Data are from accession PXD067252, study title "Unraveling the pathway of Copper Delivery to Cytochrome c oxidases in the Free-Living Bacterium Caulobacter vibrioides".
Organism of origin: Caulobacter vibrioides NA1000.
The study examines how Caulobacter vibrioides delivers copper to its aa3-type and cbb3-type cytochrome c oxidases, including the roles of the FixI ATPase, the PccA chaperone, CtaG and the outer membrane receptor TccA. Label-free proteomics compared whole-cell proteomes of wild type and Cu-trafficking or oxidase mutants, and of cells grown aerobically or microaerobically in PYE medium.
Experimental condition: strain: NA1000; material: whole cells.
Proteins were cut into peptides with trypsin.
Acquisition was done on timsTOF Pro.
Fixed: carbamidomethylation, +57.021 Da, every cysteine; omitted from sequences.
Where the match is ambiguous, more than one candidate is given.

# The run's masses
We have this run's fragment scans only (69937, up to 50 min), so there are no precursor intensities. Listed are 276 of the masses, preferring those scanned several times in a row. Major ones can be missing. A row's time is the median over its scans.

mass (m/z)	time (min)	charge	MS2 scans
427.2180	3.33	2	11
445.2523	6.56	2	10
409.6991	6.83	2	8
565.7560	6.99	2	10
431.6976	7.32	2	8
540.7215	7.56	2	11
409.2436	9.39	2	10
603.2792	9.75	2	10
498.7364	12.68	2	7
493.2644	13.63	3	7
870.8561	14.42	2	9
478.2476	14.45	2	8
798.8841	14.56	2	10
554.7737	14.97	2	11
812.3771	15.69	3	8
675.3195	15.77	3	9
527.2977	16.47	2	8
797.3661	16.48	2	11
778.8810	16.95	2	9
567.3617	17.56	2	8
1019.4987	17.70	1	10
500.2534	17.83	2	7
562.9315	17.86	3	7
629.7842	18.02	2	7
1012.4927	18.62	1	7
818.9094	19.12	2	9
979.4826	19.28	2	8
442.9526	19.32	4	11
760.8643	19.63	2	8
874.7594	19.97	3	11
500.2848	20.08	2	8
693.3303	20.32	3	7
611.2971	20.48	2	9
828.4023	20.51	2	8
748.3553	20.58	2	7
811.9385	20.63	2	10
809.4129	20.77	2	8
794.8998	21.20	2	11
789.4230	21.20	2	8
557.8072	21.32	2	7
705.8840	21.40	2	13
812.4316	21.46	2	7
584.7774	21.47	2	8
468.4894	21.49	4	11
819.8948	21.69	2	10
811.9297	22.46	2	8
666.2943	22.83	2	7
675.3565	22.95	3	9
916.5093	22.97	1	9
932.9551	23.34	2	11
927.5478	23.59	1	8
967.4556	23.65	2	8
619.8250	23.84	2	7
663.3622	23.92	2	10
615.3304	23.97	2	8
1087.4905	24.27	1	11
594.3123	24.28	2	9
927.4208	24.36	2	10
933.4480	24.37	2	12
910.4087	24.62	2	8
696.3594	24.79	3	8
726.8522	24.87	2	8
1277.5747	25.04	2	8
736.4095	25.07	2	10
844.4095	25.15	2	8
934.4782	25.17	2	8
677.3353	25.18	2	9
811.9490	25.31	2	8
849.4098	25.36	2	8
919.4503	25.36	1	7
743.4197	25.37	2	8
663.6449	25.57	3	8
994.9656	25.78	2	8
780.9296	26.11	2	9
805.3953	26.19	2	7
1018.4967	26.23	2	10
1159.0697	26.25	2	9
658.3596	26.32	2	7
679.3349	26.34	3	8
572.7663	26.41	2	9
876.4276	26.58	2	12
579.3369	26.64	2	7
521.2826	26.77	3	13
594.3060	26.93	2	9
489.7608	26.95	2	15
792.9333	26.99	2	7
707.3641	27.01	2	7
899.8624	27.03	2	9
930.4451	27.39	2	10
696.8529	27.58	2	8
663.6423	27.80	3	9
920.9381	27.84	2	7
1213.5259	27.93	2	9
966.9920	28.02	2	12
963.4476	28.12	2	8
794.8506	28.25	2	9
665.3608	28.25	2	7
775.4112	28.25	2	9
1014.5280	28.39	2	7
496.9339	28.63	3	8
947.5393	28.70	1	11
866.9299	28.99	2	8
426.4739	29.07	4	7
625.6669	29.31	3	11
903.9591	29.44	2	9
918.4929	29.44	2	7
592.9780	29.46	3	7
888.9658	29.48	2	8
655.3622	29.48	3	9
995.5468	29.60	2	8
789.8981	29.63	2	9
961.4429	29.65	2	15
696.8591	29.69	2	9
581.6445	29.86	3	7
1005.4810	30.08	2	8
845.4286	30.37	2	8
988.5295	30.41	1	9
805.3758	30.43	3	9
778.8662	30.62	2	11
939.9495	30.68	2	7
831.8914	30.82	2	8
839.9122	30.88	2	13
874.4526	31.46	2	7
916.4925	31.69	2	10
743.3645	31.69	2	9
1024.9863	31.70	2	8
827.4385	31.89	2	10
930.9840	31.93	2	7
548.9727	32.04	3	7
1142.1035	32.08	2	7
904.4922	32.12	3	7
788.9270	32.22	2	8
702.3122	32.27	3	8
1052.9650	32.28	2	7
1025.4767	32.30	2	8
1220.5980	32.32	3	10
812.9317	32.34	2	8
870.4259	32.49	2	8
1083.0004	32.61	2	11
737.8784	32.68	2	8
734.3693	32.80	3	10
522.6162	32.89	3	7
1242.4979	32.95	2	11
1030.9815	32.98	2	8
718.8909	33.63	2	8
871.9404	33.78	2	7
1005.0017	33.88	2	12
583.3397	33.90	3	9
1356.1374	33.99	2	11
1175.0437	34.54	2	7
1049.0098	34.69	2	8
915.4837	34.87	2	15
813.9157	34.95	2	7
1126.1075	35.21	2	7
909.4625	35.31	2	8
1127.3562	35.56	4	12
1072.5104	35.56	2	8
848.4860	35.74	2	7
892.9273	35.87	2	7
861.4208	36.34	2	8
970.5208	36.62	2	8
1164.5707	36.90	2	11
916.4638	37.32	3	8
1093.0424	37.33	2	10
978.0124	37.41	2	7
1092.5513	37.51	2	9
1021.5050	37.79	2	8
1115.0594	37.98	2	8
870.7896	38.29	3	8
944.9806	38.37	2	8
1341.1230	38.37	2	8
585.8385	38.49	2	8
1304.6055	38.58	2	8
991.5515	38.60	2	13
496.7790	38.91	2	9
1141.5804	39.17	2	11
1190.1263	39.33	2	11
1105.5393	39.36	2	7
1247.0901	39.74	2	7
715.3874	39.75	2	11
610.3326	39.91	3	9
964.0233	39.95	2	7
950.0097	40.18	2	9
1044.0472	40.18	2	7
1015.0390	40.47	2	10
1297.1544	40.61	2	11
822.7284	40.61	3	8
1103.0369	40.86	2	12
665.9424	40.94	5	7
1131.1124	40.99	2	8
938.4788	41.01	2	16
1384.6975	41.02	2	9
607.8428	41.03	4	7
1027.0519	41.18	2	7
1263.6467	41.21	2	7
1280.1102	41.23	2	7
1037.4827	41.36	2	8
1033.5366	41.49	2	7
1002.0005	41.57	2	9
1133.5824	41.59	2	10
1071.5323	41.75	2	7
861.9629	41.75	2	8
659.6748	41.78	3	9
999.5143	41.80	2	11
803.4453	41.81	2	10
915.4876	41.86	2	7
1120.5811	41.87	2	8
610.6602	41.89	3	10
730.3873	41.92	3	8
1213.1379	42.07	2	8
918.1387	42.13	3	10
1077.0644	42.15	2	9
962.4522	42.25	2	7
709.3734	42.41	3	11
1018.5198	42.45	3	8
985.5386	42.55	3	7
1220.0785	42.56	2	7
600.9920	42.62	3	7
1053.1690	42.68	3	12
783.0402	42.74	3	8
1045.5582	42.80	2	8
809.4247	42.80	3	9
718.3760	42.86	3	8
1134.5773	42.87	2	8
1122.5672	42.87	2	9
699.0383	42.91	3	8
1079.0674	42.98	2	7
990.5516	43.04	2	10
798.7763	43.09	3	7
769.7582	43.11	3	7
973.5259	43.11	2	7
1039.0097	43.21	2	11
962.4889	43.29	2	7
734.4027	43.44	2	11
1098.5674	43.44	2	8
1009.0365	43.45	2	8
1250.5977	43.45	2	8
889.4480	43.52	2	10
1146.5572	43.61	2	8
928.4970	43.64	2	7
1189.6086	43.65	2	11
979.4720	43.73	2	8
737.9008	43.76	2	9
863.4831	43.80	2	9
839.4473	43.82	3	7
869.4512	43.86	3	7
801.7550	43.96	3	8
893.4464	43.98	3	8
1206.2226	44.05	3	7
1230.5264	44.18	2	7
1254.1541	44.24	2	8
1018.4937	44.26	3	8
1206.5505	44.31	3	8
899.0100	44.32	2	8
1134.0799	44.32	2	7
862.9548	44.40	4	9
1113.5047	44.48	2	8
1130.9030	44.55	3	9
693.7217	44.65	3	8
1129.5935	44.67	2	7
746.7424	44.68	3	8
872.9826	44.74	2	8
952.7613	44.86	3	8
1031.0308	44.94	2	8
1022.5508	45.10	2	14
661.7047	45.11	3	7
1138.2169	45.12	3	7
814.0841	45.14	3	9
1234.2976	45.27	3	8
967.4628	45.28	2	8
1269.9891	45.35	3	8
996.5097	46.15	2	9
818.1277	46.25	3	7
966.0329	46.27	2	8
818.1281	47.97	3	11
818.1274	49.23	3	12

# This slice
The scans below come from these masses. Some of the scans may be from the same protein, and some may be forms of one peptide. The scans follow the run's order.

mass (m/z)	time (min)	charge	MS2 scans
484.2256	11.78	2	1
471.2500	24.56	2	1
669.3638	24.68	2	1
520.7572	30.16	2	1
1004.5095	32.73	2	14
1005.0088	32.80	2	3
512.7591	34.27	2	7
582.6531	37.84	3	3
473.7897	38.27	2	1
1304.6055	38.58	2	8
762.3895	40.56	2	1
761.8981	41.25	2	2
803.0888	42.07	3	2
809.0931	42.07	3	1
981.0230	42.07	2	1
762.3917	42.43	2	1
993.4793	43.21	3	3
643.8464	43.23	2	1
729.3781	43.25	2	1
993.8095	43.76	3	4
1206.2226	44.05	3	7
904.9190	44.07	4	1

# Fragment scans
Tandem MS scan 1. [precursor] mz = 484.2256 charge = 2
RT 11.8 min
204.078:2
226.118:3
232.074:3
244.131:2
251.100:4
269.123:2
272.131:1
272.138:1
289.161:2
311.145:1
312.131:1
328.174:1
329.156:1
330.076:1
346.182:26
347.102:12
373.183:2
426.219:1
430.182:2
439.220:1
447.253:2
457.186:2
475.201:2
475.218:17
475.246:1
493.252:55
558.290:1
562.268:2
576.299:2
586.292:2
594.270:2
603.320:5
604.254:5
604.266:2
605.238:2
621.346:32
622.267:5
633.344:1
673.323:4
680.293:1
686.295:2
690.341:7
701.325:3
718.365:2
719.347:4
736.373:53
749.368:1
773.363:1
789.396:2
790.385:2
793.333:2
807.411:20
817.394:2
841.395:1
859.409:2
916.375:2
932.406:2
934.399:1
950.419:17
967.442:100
Ions assigned:
| m/z | ion |
|---|---|
| 289.161 | y(2) |
| 346.182 | y(3) |
| 493.252 | y(4) |
| 621.346 | y(5) |
| 736.373 | y(6) |
| 807.411 | y(7) |
| 232.074 | b(2) |
| 347.102 | b(3) |
| 475.201 | b(4) |
| 622.267 | b(5) |
| 793.333 | b(7) |
| 272.138 | y(2)-NH3 |
| 328.174 | y(3)-H2O |
| 329.156 | y(3)-NH3 |
| 718.365 | y(6)-H2O |
| 719.347 | y(6)-NH3 |
| 789.396 | y(7)-H2O |
| 790.385 | y(7)-NH3 |
| 457.186 | b(4)-H2O |
| 604.254 | b(5)-H2O |
| 605.238 | b(5)-NH3 |
| 204.078 | a(2) |
| 594.270 | a(5) |
| 475.218 | parent-H2O^2 |
| 967.442 | parent |
| 244.131 | int(DK) |
Plausible peptides:
1. CADKFGNR: 0.99
Protein: TonB-dependent receptor (CCNA_02910, A0A0H3CBS1)

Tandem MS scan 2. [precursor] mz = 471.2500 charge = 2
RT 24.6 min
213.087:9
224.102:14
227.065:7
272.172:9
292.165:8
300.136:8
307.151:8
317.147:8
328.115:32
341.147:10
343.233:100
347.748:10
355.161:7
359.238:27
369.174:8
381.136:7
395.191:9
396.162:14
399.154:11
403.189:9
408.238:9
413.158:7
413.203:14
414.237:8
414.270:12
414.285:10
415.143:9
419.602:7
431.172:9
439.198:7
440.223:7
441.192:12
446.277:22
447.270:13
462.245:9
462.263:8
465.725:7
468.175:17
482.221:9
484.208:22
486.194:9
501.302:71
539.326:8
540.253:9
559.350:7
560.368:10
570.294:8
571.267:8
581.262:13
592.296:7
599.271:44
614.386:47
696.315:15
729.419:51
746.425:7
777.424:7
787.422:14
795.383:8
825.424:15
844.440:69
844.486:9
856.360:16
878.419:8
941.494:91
Ions assigned:
| m/z | ion |
|---|---|
| 343.233 | y(3) |
| 414.270 | y(4) |
| 501.302 | y(5) |
| 614.386 | y(6) |
| 729.419 | y(7) |
| 844.440 | y(8) |
| 213.087 | b(2) |
| 328.115 | b(3) |
| 441.192 | b(4) |
| 599.271 | b(6) |
| 696.315 | b(7) |
| 795.383 | b(8) |
| 581.262 | b(6)-H2O |
| 413.203 | a(4) |
| 571.267 | a(6) |
| 462.245 | parent-H2O^2 |
| 941.494 | parent |
Plausible peptides:
1. PDDISAPVK: 0.99
Protein: TonB-dependent receptor (CCNA_02910, A0A0H3CBS1)

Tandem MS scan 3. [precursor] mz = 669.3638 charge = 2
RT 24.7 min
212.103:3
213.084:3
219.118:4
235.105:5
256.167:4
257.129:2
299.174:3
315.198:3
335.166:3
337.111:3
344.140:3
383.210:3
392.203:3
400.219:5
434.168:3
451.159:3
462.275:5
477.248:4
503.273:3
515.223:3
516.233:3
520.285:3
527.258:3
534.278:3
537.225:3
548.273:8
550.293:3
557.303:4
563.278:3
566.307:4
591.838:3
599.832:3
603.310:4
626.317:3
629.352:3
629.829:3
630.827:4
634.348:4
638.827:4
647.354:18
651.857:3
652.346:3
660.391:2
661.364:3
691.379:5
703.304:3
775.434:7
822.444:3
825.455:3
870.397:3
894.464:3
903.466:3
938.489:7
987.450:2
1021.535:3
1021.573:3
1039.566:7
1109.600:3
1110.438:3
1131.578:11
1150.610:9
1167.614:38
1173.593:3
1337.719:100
Ions assigned:
| m/z | ion |
|---|---|
| 477.248 | y(4) |
| 548.273 | y(5) |
| 647.354 | y(6) |
| 775.434 | y(7) |
| 1039.566 | y(9) |
| 520.285 | y(9)^2 |
| 1167.614 | y(10) |
| 299.174 | b(3) |
| 400.219 | b(4) |
| 563.278 | b(5) |
| 691.379 | b(6) |
| 503.273 | b(10)^2 |
| 629.352 | y(6)-H2O |
| 1021.535 | y(9)-H2O |
| 1150.610 | y(10)-NH3 |
| 1173.593 | b(11)-H2O |
| 1337.719 | parent |
| 462.275 | int(YKVA) |
Plausible peptides:
1. AVQTYKVAGSWK: 0.99
Protein: TonB-dependent receptor (CCNA_02910, A0A0H3CBS1)

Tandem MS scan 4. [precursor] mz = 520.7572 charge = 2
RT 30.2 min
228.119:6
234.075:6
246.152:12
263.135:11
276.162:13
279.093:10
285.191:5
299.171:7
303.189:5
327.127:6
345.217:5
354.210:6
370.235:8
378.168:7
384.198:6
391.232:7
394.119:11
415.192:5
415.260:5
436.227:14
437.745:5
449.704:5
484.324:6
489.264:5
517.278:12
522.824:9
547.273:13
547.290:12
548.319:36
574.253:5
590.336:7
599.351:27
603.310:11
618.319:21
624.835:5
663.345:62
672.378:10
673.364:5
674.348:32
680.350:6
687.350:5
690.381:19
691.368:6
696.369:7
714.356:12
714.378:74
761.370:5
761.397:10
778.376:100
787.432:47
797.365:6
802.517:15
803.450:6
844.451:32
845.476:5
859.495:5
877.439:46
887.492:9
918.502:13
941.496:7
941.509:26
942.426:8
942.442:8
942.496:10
Ions assigned:
| m/z | ion |
|---|---|
| 548.319 | y(4) |
| 663.345 | y(5) |
| 778.376 | y(6) |
| 263.135 | b(2) |
| 378.168 | b(3) |
| 484.324 | y(4)-CH4SO |
| 599.351 | y(5)-CH4SO |
| 714.378 | y(6)-CH4SO |
| 877.439 | y(7)-CH4SO |
Plausible peptides:
1. VYDDLM[Oxidation]LR: 0.90
Protein: TonB-dependent receptor (CCNA_02910, A0A0H3CBS1)

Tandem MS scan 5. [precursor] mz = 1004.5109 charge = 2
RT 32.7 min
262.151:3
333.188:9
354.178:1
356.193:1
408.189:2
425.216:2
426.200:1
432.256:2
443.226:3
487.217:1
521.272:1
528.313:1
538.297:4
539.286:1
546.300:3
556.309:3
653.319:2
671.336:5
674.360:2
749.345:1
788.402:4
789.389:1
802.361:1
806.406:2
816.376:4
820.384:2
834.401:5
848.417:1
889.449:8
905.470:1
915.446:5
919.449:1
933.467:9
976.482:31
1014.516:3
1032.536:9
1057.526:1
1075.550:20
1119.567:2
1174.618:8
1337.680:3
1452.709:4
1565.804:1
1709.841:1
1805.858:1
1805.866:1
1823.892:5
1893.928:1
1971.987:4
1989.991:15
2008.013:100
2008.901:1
Ions assigned:
| m/z | ion |
|---|---|
| 262.151 | y(2) |
| 333.188 | y(3) |
| 432.256 | y(4) |
| 546.300 | y(5) |
| 674.360 | y(6) |
| 788.402 | y(7) |
| 889.449 | y(8) |
| 976.482 | y(9) |
| 1075.550 | y(10) |
| 1174.618 | y(11) |
| 1337.680 | y(12) |
| 1452.709 | y(13) |
| 1565.804 | y(14) |
| 1709.841 | y(16) |
| 1823.892 | y(17) |
| 356.193 | b(4) |
| 443.226 | b(5) |
| 556.309 | b(6) |
| 671.336 | b(7) |
| 834.401 | b(8) |
| 933.467 | b(9) |
| 1032.536 | b(10) |
| 1119.567 | b(11) |
| 1805.866 | y(17)-H2O |
| 425.216 | b(5)-H2O |
| 426.200 | b(5)-NH3 |
| 538.297 | b(6)-H2O |
| 539.286 | b(6)-NH3 |
| 653.319 | b(7)-H2O |
| 528.313 | a(6) |
| 806.406 | a(8) |
| 905.470 | a(9) |
| 2008.013 | parent |
Plausible peptides:
1. LANGSIDYVVSTNQNVASR: 0.99
Protein: TonB-dependent receptor (CCNA_02910, A0A0H3CBS1)

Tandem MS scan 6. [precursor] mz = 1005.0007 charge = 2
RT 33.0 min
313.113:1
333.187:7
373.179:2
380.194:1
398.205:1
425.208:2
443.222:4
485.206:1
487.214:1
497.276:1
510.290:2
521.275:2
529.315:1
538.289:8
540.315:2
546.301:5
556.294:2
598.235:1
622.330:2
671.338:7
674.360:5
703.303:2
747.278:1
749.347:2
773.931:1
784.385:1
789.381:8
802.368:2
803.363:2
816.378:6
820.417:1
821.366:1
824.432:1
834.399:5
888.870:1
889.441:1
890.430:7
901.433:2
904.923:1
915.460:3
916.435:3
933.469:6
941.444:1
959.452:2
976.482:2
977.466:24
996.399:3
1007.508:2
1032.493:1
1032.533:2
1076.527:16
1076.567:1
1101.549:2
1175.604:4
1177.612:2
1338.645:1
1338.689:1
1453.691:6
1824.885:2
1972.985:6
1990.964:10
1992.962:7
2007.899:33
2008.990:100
Compared with scan 5, this peptide measures about 0.98 Da heavier. The peaks in common include scan 5's b(5), b(7), b(8), b(9), b(10), y(3), y(5) and y(6). Shifted by that mass: that scan's y(7) to 789.381, y(8) to 890.430, y(9) to 977.466, y(10) to 1076.527, y(11) to 1175.604.
Ions assigned:
| m/z | ion |
|---|---|
| 333.187 | y(3) |
| 546.301 | y(5) |
| 674.360 | y(6) |
| 789.381 | y(7) |
| 890.430 | y(8) |
| 977.466 | y(9) |
| 1076.527 | y(10) |
| 1175.604 | y(11) |
| 1338.645 | y(12) |
| 1453.691 | y(13) |
| 1824.885 | y(17) |
| 443.222 | b(5) |
| 671.338 | b(7) |
| 834.399 | b(8) |
| 933.469 | b(9) |
| 1032.533 | b(10) |
| 959.452 | y(9)-H2O |
| 425.208 | b(5)-H2O |
| 538.289 | b(6)-H2O |
| 816.378 | b(8)-H2O |
| 915.460 | b(9)-H2O |
| 916.435 | b(9)-NH3 |
| 1101.549 | b(11)-H2O |
| 2008.990 | parent |
Plausible peptides:
1. LANGSIDYVVSTN[Deamidated]QNVASR: 0.95
Protein: TonB-dependent receptor (CCNA_02910, A0A0H3CBS1)

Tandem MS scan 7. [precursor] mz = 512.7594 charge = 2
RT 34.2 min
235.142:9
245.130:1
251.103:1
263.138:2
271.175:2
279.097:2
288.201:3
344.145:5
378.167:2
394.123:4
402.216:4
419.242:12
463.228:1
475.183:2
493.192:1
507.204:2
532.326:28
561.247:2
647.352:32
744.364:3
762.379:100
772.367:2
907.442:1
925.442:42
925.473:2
Compared with scan 4, this peptide measures about 16.00 Da lighter. Recurring here: scan 4's b(2) and b(3). Moved by the same mass: scan 4's y(4) to 532.326, y(5) to 647.352, y(6) to 762.379.
Ions assigned:
| m/z | ion |
|---|---|
| 288.201 | y(2) |
| 419.242 | y(3) |
| 532.326 | y(4) |
| 647.352 | y(5) |
| 762.379 | y(6) |
| 925.442 | y(7) |
| 463.228 | y(7)^2 |
| 263.138 | b(2) |
| 378.167 | b(3) |
| 493.192 | b(4) |
| 271.175 | y(2)-NH3 |
| 402.216 | y(3)-NH3 |
| 744.364 | y(6)-H2O |
| 245.130 | b(2)-H2O |
| 475.183 | b(4)-H2O |
| 235.142 | a(2) |
| 251.103 | int(YD-CO) |
| 279.097 | int(YD) |
| 344.145 | int(DDL) |
| 394.123 | int(YDD) |
| 507.204 | int(YDDL) |
Plausible peptides:
1. VYDDLMLR: 0.99
Protein: TonB-dependent receptor (CCNA_02910, A0A0H3CBS1)

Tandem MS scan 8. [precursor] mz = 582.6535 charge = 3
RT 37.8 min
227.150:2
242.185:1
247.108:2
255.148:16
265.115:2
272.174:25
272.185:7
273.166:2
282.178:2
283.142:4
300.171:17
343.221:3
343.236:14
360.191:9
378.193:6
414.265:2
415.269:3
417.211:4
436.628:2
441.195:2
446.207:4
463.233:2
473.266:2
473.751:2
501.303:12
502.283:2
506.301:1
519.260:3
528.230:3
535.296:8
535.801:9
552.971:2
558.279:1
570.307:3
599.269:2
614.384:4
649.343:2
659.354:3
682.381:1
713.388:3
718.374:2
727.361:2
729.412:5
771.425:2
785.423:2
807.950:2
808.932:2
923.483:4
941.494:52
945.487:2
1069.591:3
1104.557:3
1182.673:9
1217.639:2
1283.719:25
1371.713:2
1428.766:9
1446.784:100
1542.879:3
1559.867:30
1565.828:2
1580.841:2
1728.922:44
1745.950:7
Relative to scan 2, the neutral mass is about 804.45 Da heavier. The peaks in common include scan 2's y(3), y(4), y(5), y(6) and y(7).
Ions assigned:
| m/z | ion |
|---|---|
| 343.236 | y(3) |
| 414.265 | y(4) |
| 501.303 | y(5) |
| 614.384 | y(6) |
| 729.412 | y(7) |
| 941.494 | y(9) |
| 1069.591 | y(10) |
| 535.296 | y(10)^2 |
| 1182.673 | y(11) |
| 1283.719 | y(12) |
| 1446.784 | y(13) |
| 1559.867 | y(14) |
| 300.171 | b(2) |
| 463.233 | b(3) |
| 923.483 | y(9)-H2O |
| 1428.766 | y(13)-H2O |
| 771.425 | y(14)-H2O^2 |
| 659.354 | b(5)-H2O |
| 558.279 | b(9)-NH3^2 |
| 272.174 | a(2) |
| 1745.950 | parent |
| 242.185 | int(IK) |
| 441.195 | int(PDDI) |
| 506.301 | int(YTIK) |
| 528.230 | int(PDDIS) |
| 599.269 | int(PDDISA) |
| 535.801 | y(10)^2 isotope |
Plausible peptides:
1. WLYTIKPDDISAPVK: 0.99
Protein: TonB-dependent receptor (CCNA_02910, A0A0H3CBS1)

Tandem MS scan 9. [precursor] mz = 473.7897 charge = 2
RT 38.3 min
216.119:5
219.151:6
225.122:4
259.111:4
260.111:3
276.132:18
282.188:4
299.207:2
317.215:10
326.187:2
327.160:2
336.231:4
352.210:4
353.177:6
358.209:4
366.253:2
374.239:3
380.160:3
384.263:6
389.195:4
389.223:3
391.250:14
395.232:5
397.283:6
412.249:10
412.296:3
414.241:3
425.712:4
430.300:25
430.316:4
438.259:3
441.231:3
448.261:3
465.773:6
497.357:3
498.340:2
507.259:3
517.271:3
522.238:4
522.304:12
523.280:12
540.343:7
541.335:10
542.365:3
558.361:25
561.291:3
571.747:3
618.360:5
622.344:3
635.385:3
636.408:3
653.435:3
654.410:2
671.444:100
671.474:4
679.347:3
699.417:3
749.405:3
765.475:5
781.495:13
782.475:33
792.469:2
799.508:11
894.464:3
Ions assigned:
| m/z | ion |
|---|---|
| 317.215 | y(3) |
| 430.300 | y(4) |
| 558.361 | y(5) |
| 671.444 | y(6) |
| 336.231 | y(6)^2 |
| 799.508 | y(7) |
| 276.132 | b(2) |
| 389.223 | b(3) |
| 517.271 | b(4) |
| 299.207 | y(3)-H2O |
| 541.335 | y(5)-NH3 |
| 654.410 | y(6)-NH3 |
| 782.475 | y(7)-NH3 |
| 259.111 | b(2)-NH3 |
Plausible peptides:
1. FQIQLGLK: 0.99
Protein: TonB-dependent receptor (CCNA_02910, A0A0H3CBS1)

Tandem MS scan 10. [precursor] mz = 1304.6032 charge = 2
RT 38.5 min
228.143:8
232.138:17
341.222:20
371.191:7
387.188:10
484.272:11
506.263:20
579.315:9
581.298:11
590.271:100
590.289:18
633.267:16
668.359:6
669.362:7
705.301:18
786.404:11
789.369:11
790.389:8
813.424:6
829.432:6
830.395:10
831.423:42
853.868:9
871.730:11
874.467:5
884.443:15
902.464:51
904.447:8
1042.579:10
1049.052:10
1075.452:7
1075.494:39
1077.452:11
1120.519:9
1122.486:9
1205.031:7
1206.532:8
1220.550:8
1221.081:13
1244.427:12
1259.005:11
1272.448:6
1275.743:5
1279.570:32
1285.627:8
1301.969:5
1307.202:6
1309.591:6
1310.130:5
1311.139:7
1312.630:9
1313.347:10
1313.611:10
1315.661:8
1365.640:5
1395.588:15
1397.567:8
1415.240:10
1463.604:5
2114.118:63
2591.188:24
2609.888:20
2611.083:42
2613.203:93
Ions assigned:
| m/z | ion |
|---|---|
| 590.271 | y(5) |
| 705.301 | y(6) |
| 1075.494 | y(10) |
| 1279.570 | y(12) |
| 853.868 | y(16)^2 |
| 1120.519 | y(21)^2 |
| 1220.550 | y(23)^2 |
| 668.359 | b(7) |
| 831.423 | b(8) |
| 902.464 | b(9) |
| 228.143 | y(2)-H2O |
| 1463.604 | y(14)-H2O |
| 813.424 | b(8)-H2O |
| 884.443 | b(9)-H2O |
| 1312.630 | b(13)-NH3 |
| 874.467 | a(9) |
| 371.191 | int(PTAT) |
| 387.188 | int(SIGE) |
Plausible peptides:
1. APSIGELYAPQSN[Deamidated]GFPTATDPCSAR: 0.80
2. APSIGELYAPQ[Deamidated]SNGFPTATDPCSAR: 0.05
Protein: TonB-dependent receptor (CCNA_02910, A0A0H3CBS1)

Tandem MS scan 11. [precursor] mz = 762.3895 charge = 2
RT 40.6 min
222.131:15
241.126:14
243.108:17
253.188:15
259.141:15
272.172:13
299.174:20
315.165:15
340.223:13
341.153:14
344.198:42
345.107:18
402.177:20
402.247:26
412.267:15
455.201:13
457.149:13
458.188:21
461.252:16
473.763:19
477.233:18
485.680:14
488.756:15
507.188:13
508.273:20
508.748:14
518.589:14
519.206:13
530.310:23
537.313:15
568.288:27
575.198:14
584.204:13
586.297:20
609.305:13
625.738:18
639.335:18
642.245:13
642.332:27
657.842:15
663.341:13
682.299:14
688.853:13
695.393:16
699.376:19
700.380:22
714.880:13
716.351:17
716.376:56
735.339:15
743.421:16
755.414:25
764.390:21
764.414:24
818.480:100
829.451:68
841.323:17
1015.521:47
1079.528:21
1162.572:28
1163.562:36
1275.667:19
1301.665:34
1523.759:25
Ions assigned:
| m/z | ion |
|---|---|
| 818.480 | y(8) |
| 1162.572 | y(11) |
| 1275.667 | y(12) |
| 688.853 | y(13)^2 |
| 477.233 | b(4) |
| 344.198 | b(3)-H2O |
Plausible peptides:
1. FTLDNN[Deamidated]PFLTAAAK: 0.40
2. FTLDN[Deamidated]NPFLTAAAK: 0.40
Protein: TonB-dependent receptor (CCNA_02910, A0A0H3CBS1), if the peptide is right

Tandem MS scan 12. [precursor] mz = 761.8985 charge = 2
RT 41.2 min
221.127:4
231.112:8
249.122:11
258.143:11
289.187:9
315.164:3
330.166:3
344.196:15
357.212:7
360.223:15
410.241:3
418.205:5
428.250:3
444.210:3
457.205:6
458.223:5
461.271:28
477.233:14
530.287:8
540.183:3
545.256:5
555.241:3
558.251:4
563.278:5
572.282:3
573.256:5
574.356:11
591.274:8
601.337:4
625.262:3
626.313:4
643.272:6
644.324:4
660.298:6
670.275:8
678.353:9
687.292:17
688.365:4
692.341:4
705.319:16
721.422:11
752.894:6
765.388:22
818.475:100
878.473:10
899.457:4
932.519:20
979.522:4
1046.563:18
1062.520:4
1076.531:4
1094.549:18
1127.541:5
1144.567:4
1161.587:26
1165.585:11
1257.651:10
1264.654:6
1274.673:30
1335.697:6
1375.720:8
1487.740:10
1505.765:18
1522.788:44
Ions assigned:
| m/z | ion |
|---|---|
| 289.187 | y(3) |
| 360.223 | y(4) |
| 461.271 | y(5) |
| 574.356 | y(6) |
| 721.422 | y(7) |
| 818.475 | y(8) |
| 932.519 | y(9) |
| 1046.563 | y(10) |
| 1161.587 | y(11) |
| 1274.673 | y(12) |
| 1375.720 | y(13) |
| 688.365 | y(13)^2 |
| 249.122 | b(2) |
| 477.233 | b(4) |
| 591.274 | b(5) |
| 705.319 | b(6) |
| 1062.520 | b(9) |
| 1144.567 | y(11)-NH3 |
| 1257.651 | y(12)-NH3 |
| 231.112 | b(2)-H2O |
| 344.196 | b(3)-H2O |
| 221.127 | a(2) |
| 563.278 | a(5) |
| 752.894 | parent-H2O^2 |
| 1522.788 | parent |
| 315.164 | int(TAAA) |
| 330.166 | int(TLD) |
| 444.210 | int(TLDN) |
| 457.205 | int(LDNN) |
| 601.337 | int(PFLTAA) |
Plausible peptides:
1. FTLDNNPFLTAAAK: 0.99
Protein: TonB-dependent receptor (CCNA_02910, A0A0H3CBS1)
Probably mixed in: SVAVADTLSFLNER (2+, m/z 761.40): b(3) 258.143, b(4) 357.212, y(3) 418.205, b(5) 428.250, b(7) 644.324, y(5) 678.353, y(6) 765.388, y(7) 878.473, y(8) 979.522, y(9) 1094.549, y(10) 1165.585, y(11) 1264.654, y(12) 1335.697

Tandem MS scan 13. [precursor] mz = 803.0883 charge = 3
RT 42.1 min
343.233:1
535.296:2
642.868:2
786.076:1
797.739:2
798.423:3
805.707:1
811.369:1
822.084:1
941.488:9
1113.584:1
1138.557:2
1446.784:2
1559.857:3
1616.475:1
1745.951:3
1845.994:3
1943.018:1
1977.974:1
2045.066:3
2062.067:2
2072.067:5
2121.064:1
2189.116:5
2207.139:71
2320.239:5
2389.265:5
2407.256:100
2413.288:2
Ions assigned:
| m/z | ion |
|---|---|
| 343.233 | y(3) |
| 941.488 | y(9) |
| 535.296 | y(10)^2 |
| 1446.784 | y(13) |
| 1559.857 | y(14) |
| 1745.951 | y(15) |
| 1943.018 | y(17) |
| 2207.139 | y(19) |
| 2320.239 | y(20) |
| 2189.116 | y(19)-H2O |
| 2407.256 | parent |
Plausible peptides:
1. SLYTNT[Dehydrated]WLYTIKPDDISAPVK: 0.20
2. SLYT[Dehydrated]NTWLYTIKPDDISAPVK: 0.10
3. S[Dehydrated]LYTNTWLYTIKPDDISAPVK: 0.05
Protein: TonB-dependent receptor (CCNA_02910, A0A0H3CBS1), if the peptide is right

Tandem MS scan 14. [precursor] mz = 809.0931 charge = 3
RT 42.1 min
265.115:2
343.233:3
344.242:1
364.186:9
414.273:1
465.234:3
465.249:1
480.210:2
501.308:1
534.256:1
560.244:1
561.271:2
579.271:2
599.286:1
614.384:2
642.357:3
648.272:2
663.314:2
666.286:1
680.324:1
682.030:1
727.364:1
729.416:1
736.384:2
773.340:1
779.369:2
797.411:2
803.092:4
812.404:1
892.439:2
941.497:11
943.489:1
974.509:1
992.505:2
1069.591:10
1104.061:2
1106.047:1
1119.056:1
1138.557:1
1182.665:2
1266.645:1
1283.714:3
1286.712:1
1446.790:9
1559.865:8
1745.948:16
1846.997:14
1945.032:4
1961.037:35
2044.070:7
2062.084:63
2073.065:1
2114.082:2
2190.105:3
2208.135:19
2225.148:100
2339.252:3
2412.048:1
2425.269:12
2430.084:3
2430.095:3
Against scan 8, this peptide measures about 679.32 Da heavier. Shared peaks include scan 8's y(6), y(7), y(9), y(10), y(11), y(12), y(13) and y(14).
Ions assigned:
| m/z | ion |
|---|---|
| 343.233 | y(3) |
| 414.273 | y(4) |
| 501.308 | y(5) |
| 614.384 | y(6) |
| 729.416 | y(7) |
| 941.497 | y(9) |
| 1069.591 | y(10) |
| 1182.665 | y(11) |
| 1283.714 | y(12) |
| 642.357 | y(12)^2 |
| 1446.790 | y(13) |
| 1559.865 | y(14) |
| 1745.948 | y(15) |
| 1846.997 | y(16) |
| 1961.037 | y(17) |
| 2062.084 | y(18) |
| 2225.148 | y(19) |
| 364.186 | b(3) |
| 465.234 | b(4) |
| 579.271 | b(5) |
| 680.324 | b(6) |
| 2044.070 | y(18)-H2O |
| 2208.135 | y(19)-NH3 |
| 1104.061 | y(19)-H2O^2 |
| 561.271 | b(5)-H2O |
| 803.092 | parent-H2O^3 |
| 2425.269 | parent |
| 480.210 | int(YTNT) |
Plausible peptides:
1. SLYTNTWLYTIKPDDISAPVK: 0.99
Protein: TonB-dependent receptor (CCNA_02910, A0A0H3CBS1)

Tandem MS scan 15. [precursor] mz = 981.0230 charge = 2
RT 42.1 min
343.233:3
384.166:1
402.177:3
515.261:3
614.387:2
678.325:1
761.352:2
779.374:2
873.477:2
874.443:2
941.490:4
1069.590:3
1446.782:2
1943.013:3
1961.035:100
Relative to scan 8, the neutral mass is about 215.09 Da heavier. Recurring here: that scan's y(3), y(6), y(9), y(10) and y(13). Shifted by that mass: that scan's b(2) to 515.261 (b(4) here), b(3) to 678.325 (b(5) here).
Ions assigned:
| m/z | ion |
|---|---|
| 343.233 | y(3) |
| 614.387 | y(6) |
| 941.490 | y(9) |
| 1069.590 | y(10) |
| 1446.782 | y(13) |
| 873.477 | y(15)^2 |
| 402.177 | b(3) |
| 515.261 | b(4) |
| 678.325 | b(5) |
| 779.374 | b(6) |
| 384.166 | b(3)-H2O |
| 874.443 | b(7)-H2O |
| 1961.035 | parent |
Plausible peptides:
1. NTWLYTIKPDDISAPVK: 0.99
Protein: TonB-dependent receptor (CCNA_02910, A0A0H3CBS1)

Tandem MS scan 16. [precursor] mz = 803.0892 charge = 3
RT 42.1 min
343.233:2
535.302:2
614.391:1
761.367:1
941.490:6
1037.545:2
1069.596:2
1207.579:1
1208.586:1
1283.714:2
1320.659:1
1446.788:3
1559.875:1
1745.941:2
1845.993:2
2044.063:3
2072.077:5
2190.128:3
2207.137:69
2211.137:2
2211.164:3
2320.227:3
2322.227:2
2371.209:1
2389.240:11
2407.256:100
Ions assigned:
| m/z | ion |
|---|---|
| 343.233 | y(3) |
| 614.391 | y(6) |
| 941.490 | y(9) |
| 1069.596 | y(10) |
| 535.302 | y(10)^2 |
| 1283.714 | y(12) |
| 1446.788 | y(13) |
| 1559.875 | y(14) |
| 1745.941 | y(15) |
| 2044.063 | y(18) |
| 2207.137 | y(19) |
| 2320.227 | y(20) |
| 2190.128 | y(19)-NH3 |
| 1207.579 | b(10)-H2O |
| 1208.586 | b(10)-NH3 |
| 1320.659 | b(11)-H2O |
| 2407.256 | parent |
Plausible peptides:
1. SLYTNT[Dehydrated]WLYTIKPDDISAPVK: 0.40
2. SLYT[Dehydrated]NTWLYTIKPDDISAPVK: 0.35
3. S[Dehydrated]LYTNTWLYTIKPDDISAPVK: 0.10
Protein: TonB-dependent receptor (CCNA_02910, A0A0H3CBS1)

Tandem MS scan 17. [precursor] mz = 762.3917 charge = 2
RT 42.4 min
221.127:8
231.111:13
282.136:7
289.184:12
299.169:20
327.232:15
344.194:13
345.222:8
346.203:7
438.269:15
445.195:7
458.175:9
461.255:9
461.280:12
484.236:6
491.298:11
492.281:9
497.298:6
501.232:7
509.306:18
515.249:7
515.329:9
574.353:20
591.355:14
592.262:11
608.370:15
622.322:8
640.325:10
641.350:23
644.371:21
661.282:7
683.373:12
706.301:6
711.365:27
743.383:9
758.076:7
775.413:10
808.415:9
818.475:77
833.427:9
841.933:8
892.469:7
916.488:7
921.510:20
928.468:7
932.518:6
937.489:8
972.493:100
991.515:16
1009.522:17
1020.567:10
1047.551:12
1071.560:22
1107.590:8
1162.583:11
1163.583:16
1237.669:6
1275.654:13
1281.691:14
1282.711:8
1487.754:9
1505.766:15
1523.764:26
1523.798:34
Relative to scan 12, this peptide measures about 0.99 Da heavier. Recurring here: that scan's y(3), y(5), y(6), y(8) and y(9). Shifted by that mass: that scan's b(5) to 592.262, b(6) to 706.301, y(10) to 1047.551, y(11) to 1162.583, y(12) to 1275.654.
Ions assigned:
| m/z | ion |
|---|---|
| 289.184 | y(3) |
| 461.280 | y(5) |
| 574.353 | y(6) |
| 818.475 | y(8) |
| 932.518 | y(9) |
| 1047.551 | y(10) |
| 1162.583 | y(11) |
| 1275.654 | y(12) |
| 592.262 | b(5) |
| 706.301 | b(6) |
| 231.111 | b(2)-H2O |
| 344.194 | b(3)-H2O |
| 221.127 | a(2) |
| 1523.764 | parent |
| 445.195 | int(TLDN[Deamidated]) |
| 1163.583 | y(11) isotope |
Plausible peptides:
1. FTLDN[Deamidated]NPFLTAAAK: 0.98
Protein: TonB-dependent receptor (CCNA_02910, A0A0H3CBS1)

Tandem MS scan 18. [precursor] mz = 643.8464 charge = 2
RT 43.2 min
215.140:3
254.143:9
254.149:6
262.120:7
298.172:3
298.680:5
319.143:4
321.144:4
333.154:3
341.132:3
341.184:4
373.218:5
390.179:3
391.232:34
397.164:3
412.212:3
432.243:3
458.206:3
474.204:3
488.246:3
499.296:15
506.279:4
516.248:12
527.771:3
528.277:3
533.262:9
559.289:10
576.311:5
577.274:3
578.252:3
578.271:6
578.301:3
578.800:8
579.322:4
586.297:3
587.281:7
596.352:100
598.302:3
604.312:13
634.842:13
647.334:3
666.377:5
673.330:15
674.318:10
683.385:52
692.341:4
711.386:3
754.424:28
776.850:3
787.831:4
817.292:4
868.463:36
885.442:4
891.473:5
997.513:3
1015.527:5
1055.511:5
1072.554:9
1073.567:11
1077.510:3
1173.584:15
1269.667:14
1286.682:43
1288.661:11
Ions assigned:
| m/z | ion |
|---|---|
| 499.296 | y(5) |
| 596.352 | y(6) |
| 298.680 | y(6)^2 |
| 683.385 | y(7) |
| 754.424 | y(8) |
| 868.463 | y(9) |
| 1015.527 | y(10) |
| 1072.554 | y(11) |
| 1173.584 | y(12) |
| 215.140 | b(2) |
| 533.262 | b(5) |
| 604.312 | b(6) |
| 885.442 | b(9) |
| 579.322 | y(6)-NH3 |
| 997.513 | y(10)-H2O |
| 1055.511 | y(11)-NH3 |
| 527.771 | y(11)-H2O^2 |
| 528.277 | y(11)-NH3^2 |
| 578.301 | y(12)-H2O^2 |
| 578.800 | y(12)-NH3^2 |
| 254.149 | b(3)-H2O |
| 516.248 | b(5)-NH3 |
| 586.297 | b(6)-H2O |
| 587.281 | b(6)-NH3 |
| 673.330 | b(7)-H2O |
| 674.318 | b(7)-NH3 |
| 576.311 | a(6) |
| 634.842 | parent-H2O^2 |
| 1286.682 | parent |
| 262.120 | int(FN) |
| 319.143 | int(GFN) |
| 333.154 | int(FNA) |
| 390.179 | int(GFNA) |
| 1073.567 | y(11) isotope |
Plausible peptides:
1. LTGFNASPPVAGR: 0.99
Protein: TonB-dependent receptor (CCNA_02910, A0A0H3CBS1)

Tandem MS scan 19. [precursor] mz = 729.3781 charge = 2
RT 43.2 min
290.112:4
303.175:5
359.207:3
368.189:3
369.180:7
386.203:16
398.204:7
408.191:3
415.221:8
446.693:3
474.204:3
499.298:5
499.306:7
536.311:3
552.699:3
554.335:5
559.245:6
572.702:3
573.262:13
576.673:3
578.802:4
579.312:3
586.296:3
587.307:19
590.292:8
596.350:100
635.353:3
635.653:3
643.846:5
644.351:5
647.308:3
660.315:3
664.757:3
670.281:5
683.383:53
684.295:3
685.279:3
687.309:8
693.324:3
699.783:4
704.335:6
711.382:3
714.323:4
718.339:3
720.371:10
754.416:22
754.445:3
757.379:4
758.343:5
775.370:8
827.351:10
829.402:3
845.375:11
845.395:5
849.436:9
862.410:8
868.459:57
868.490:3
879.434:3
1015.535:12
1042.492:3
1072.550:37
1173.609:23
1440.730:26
Relative to scan 18, the neutral mass is about 171.06 Da heavier. Shared peaks include that scan's y(5), y(6), y(7), y(8), y(9), y(10), y(11) and y(12). Shifted by that mass: that scan's b(2) to 386.203 (b(4) here), b(5) to 704.335 (b(7) here), b(6) to 775.370 (b(8) here).
Ions assigned:
| m/z | ion |
|---|---|
| 303.175 | y(3) |
| 499.298 | y(5) |
| 596.350 | y(6) |
| 683.383 | y(7) |
| 754.416 | y(8) |
| 868.459 | y(9) |
| 1015.535 | y(10) |
| 1072.550 | y(11) |
| 1173.609 | y(12) |
| 587.307 | y(12)^2 |
| 643.846 | y(13)^2 |
| 386.203 | b(4) |
| 590.292 | b(6) |
| 704.335 | b(7) |
| 775.370 | b(8) |
| 862.410 | b(9) |
| 368.189 | b(4)-H2O |
| 369.180 | b(4)-NH3 |
| 573.262 | b(6)-NH3 |
| 687.309 | b(7)-NH3 |
| 758.343 | b(8)-NH3 |
| 845.375 | b(9)-NH3 |
| 720.371 | parent-H2O^2 |
| 644.351 | y(13)^2 isotope |
Plausible peptides:
1. GNLTGFNASPPVAGR: 0.99
Protein: TonB-dependent receptor (CCNA_02910, A0A0H3CBS1)

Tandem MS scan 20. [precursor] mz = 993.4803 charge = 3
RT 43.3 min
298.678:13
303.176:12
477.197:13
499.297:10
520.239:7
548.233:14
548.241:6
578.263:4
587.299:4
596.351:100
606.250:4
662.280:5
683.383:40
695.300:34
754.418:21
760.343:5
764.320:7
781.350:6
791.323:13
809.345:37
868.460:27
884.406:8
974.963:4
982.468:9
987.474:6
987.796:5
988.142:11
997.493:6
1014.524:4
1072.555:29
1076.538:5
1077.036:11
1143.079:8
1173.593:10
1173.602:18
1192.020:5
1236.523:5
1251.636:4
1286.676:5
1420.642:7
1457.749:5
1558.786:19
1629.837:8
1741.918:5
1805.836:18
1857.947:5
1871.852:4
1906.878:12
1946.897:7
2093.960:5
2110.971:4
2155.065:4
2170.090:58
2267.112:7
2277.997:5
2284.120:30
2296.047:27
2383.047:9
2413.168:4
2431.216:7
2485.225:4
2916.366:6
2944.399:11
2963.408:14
Relative to scan 19, the neutral mass is about 1520.68 Da heavier. Shared peaks include scan 19's y(5), y(6), y(7), y(8), y(9), y(11), y(12) and y(12)^2. Shifted by that mass: scan 19's b(4) to 1906.878 (b(18) here), b(6) to 2110.971 (b(20) here), b(8) to 2296.047 (b(22) here), b(9) to 2383.047 (b(23) here).
Ions assigned:
| m/z | ion |
|---|---|
| 303.176 | y(3) |
| 499.297 | y(5) |
| 596.351 | y(6) |
| 298.678 | y(6)^2 |
| 683.383 | y(7) |
| 754.418 | y(8) |
| 868.460 | y(9) |
| 1072.555 | y(11) |
| 1173.602 | y(12) |
| 587.299 | y(12)^2 |
| 1286.676 | y(13) |
| 1457.749 | y(15) |
| 1558.786 | y(16) |
| 1629.837 | y(17) |
| 1857.947 | y(19) |
| 2170.090 | y(22) |
| 2284.120 | y(23) |
| 2431.216 | y(24) |
| 1251.636 | y(25)^2 |
| 477.197 | b(4) |
| 548.233 | b(5) |
| 695.300 | b(6) |
| 809.345 | b(7) |
| 1236.523 | b(11) |
| 1420.642 | b(13) |
| 1805.836 | b(17) |
| 1906.878 | b(18) |
| 2110.971 | b(20) |
| 2296.047 | b(22) |
| 2383.047 | b(23) |
| 1076.538 | y(22)-H2O^2 |
| 1077.036 | y(22)-NH3^2 |
| 2267.112 | y(23)-NH3 |
| 2413.168 | y(24)-H2O |
| 2485.225 | y(25)-NH3 |
| 791.323 | b(7)-H2O |
| 1946.897 | b(19)-NH3 |
| 2093.960 | b(20)-NH3 |
| 520.239 | a(5) |
| 781.350 | a(7) |
| 987.474 | parent-H2O^3 |
| 987.796 | parent-NH3^3 |
Plausible peptides:
1. AEEFAFNPSQDLATGNLTGFNASPPVAGR: 0.99
Protein: TonB-dependent receptor (CCNA_02910, A0A0H3CBS1)

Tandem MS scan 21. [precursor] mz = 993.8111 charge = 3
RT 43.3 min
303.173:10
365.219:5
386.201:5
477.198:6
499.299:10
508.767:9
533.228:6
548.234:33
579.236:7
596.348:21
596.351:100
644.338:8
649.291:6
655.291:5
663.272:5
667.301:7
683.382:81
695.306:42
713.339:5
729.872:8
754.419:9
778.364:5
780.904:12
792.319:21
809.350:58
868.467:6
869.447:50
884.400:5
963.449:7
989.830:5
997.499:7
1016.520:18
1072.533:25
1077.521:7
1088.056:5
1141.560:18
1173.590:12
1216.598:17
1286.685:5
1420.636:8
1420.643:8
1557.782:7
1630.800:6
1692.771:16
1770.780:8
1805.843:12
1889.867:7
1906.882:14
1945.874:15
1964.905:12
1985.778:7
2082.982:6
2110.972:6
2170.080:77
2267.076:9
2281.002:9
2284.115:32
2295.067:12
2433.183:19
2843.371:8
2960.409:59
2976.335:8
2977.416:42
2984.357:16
Relative to scan 20, this peptide measures about 0.99 Da heavier. The peaks in common include that scan's b(17), b(18), b(20), y(3), y(5), y(6), y(7) and y(8). Shifted by that mass: scan 20's y(9) to 869.447, y(17) to 1630.800.
Ions assigned:
| m/z | ion |
|---|---|
| 303.173 | y(3) |
| 499.299 | y(5) |
| 596.351 | y(6) |
| 683.382 | y(7) |
| 754.419 | y(8) |
| 869.447 | y(9) |
| 1016.520 | y(10) |
| 508.767 | y(10)^2 |
| 644.338 | y(13)^2 |
| 729.872 | y(15)^2 |
| 1630.800 | y(17) |
| 1216.598 | y(24)^2 |
| 477.198 | b(4) |
| 548.234 | b(5) |
| 695.306 | b(6) |
| 809.350 | b(7) |
| 1420.636 | b(13) |
| 1692.771 | b(16) |
| 1805.843 | b(17) |
| 1906.882 | b(18) |
| 2110.972 | b(20) |
| 1077.521 | y(22)-NH3^2 |
| 2267.076 | y(23)-H2O |
| 792.319 | b(7)-NH3 |
| 1889.867 | b(18)-NH3 |
| 1945.874 | b(19)-H2O |
| 2082.982 | a(20) |
| 365.219 | int(PPVA) |
| 386.201 | int(TGNL) |
Plausible peptides:
1. AEEFAFNPSQDLATGNLTGFN[Deamidated]ASPPVAGR: 0.98
Protein: TonB-dependent receptor (CCNA_02910, A0A0H3CBS1)

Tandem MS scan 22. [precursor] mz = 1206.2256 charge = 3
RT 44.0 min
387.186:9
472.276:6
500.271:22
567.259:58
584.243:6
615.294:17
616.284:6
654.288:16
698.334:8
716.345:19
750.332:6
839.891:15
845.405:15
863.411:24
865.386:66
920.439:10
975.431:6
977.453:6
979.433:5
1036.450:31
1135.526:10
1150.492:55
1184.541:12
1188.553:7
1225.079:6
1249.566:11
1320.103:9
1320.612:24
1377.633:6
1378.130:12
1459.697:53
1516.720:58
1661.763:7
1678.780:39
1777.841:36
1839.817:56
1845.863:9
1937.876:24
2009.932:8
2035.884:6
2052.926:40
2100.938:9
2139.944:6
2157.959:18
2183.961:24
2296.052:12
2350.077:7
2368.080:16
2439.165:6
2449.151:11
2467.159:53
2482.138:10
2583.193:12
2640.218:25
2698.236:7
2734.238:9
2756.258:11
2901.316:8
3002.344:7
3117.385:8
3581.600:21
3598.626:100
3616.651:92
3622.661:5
Ions assigned:
| m/z | ion |
|---|---|
| 567.259 | y(4) |
| 654.288 | y(5) |
| 865.386 | y(7) |
| 979.433 | y(8) |
| 1036.450 | y(9) |
| 1150.492 | y(10) |
| 1249.566 | y(11) |
| 1459.697 | y(13) |
| 1516.720 | y(14) |
| 1839.817 | y(16) |
| 2052.926 | y(18) |
| 2183.961 | y(19) |
| 2482.138 | y(22) |
| 2583.193 | y(23) |
| 2640.218 | y(24) |
| 1377.633 | y(26)^2 |
| 2901.316 | y(27) |
| 3002.344 | y(28) |
| 3117.385 | y(29) |
| 387.186 | b(4) |
| 500.271 | b(5) |
| 615.294 | b(6) |
| 716.345 | b(7) |
| 863.411 | b(8) |
| 920.439 | b(9) |
| 977.453 | b(10) |
| 1135.526 | b(12) |
| 1320.612 | b(14) |
| 1678.780 | b(17) |
| 1777.841 | b(18) |
| 1937.876 | b(19) |
| 2100.938 | b(20) |
| 2157.959 | b(21) |
| 2368.080 | b(23) |
| 2467.159 | b(24) |
| 750.332 | y(6)-H2O |
| 616.284 | y(11)-H2O^2 |
| 2035.884 | y(18)-NH3 |
| 698.334 | b(7)-H2O |
| 845.405 | b(8)-H2O |
| 1188.553 | b(13)-H2O |
| 1661.763 | b(17)-NH3 |
| 2139.944 | b(21)-H2O |
| 2350.077 | b(23)-H2O |
| 2449.151 | b(24)-H2O |
| 2734.238 | b(27)-H2O |
| 472.276 | a(5) |
| 2439.165 | a(24) |
| 3616.651 | parent |
| 1378.130 | y(26)^2 isotope |
Plausible peptides:
1. VTDAIDTFGGGTANLMNVCYGPLVNGNPNSPYCK: 0.99
Protein: TonB-dependent receptor (CCNA_02910, A0A0H3CBS1)

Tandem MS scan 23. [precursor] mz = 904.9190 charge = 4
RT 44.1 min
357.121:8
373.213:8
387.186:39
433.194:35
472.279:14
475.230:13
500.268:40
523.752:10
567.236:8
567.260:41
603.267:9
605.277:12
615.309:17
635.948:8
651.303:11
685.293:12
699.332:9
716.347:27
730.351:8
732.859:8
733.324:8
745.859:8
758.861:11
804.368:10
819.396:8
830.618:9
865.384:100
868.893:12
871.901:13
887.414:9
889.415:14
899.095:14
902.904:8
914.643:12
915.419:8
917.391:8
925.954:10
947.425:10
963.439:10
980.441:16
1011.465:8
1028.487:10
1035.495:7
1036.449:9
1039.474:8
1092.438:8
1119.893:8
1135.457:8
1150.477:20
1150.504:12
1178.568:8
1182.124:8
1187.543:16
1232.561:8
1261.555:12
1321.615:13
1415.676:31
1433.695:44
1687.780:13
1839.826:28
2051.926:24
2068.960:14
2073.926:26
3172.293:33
The same neutral mass as scan 22, in a different charge state and at about the same time. The peaks in common include that scan's b(4), b(5), b(7), y(4), y(7), y(9), y(10) and y(16).
Ions assigned:
| m/z | ion |
|---|---|
| 567.260 | y(4) |
| 865.384 | y(7) |
| 433.194 | y(7)^2 |
| 1036.449 | y(9) |
| 1150.504 | y(10) |
| 730.351 | y(13)^2 |
| 758.861 | y(14)^2 |
| 1839.826 | y(16) |
| 387.186 | b(4) |
| 500.268 | b(5) |
| 615.309 | b(6) |
| 716.347 | b(7) |
| 1433.695 | b(15) |
| 567.236 | y(10)-NH3^2 |
| 1415.676 | b(15)-H2O |
| 472.279 | a(5) |
Plausible peptides:
1. VTDAIDTFGGGTANLMNVCYGPLVNGNPNSPYCK: 0.90
Protein: TonB-dependent receptor (CCNA_02910, A0A0H3CBS1)

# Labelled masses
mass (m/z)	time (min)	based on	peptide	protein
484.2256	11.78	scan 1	CADKFGNR	TonB-dependent receptor (A0A0H3CBS1)
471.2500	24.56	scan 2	PDDISAPVK	TonB-dependent receptor (A0A0H3CBS1)
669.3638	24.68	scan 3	AVQTYKVAGSWK	TonB-dependent receptor (A0A0H3CBS1)
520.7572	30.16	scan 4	VYDDLM[Oxidation]LR	TonB-dependent receptor (A0A0H3CBS1)
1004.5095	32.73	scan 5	LANGSIDYVVSTNQNVASR	TonB-dependent receptor (A0A0H3CBS1)
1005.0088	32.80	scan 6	LANGSIDYVVSTN[Deamidated]QNVASR	TonB-dependent receptor (A0A0H3CBS1)
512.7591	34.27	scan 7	VYDDLMLR	TonB-dependent receptor (A0A0H3CBS1)
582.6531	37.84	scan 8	WLYTIKPDDISAPVK	TonB-dependent receptor (A0A0H3CBS1)
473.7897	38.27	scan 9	FQIQLGLK	TonB-dependent receptor (A0A0H3CBS1)
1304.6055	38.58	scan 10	APSIGELYAPQSN[Deamidated]GFPTATDPCSAR (site uncertain)	TonB-dependent receptor (A0A0H3CBS1)
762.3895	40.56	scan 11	FTLDNN[Deamidated]PFLTAAAK (only a guess)	TonB-dependent receptor (A0A0H3CBS1), if the peptide is right
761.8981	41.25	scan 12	FTLDNNPFLTAAAK	TonB-dependent receptor (A0A0H3CBS1)
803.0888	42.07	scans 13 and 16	SLYTNT[Dehydrated]WLYTIKPDDISAPVK (site uncertain)	TonB-dependent receptor (A0A0H3CBS1)
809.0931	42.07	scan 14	SLYTNTWLYTIKPDDISAPVK	TonB-dependent receptor (A0A0H3CBS1)
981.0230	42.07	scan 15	NTWLYTIKPDDISAPVK	TonB-dependent receptor (A0A0H3CBS1)
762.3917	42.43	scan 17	FTLDN[Deamidated]NPFLTAAAK	TonB-dependent receptor (A0A0H3CBS1)
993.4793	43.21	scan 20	AEEFAFNPSQDLATGNLTGFNASPPVAGR	TonB-dependent receptor (A0A0H3CBS1)
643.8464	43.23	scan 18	LTGFNASPPVAGR	TonB-dependent receptor (A0A0H3CBS1)
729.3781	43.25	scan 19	GNLTGFNASPPVAGR	TonB-dependent receptor (A0A0H3CBS1)
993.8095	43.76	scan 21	AEEFAFNPSQDLATGNLTGFN[Deamidated]ASPPVAGR	TonB-dependent receptor (A0A0H3CBS1)
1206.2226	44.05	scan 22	VTDAIDTFGGGTANLMNVCYGPLVNGNPNSPYCK	TonB-dependent receptor (A0A0H3CBS1)
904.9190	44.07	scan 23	VTDAIDTFGGGTANLMNVCYGPLVNGNPNSPYCK	TonB-dependent receptor (A0A0H3CBS1)

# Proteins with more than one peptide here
- Scans 1, 2, 3, 4, 5, 6, 7, 8, 9, 10, 12, 14, 15, 16, 17, 18, 19, 20, 21, 22 and 23: 15 peptides of TonB-dependent receptor (CCNA_02910, A0A0H3CBS1). These scans cover residues 356-369, 431-438, 555-583, 624-643, 652-676, 749-782, 787-805 and 835-863 of its 979 residues. Scans 11 and 13 may belong here too.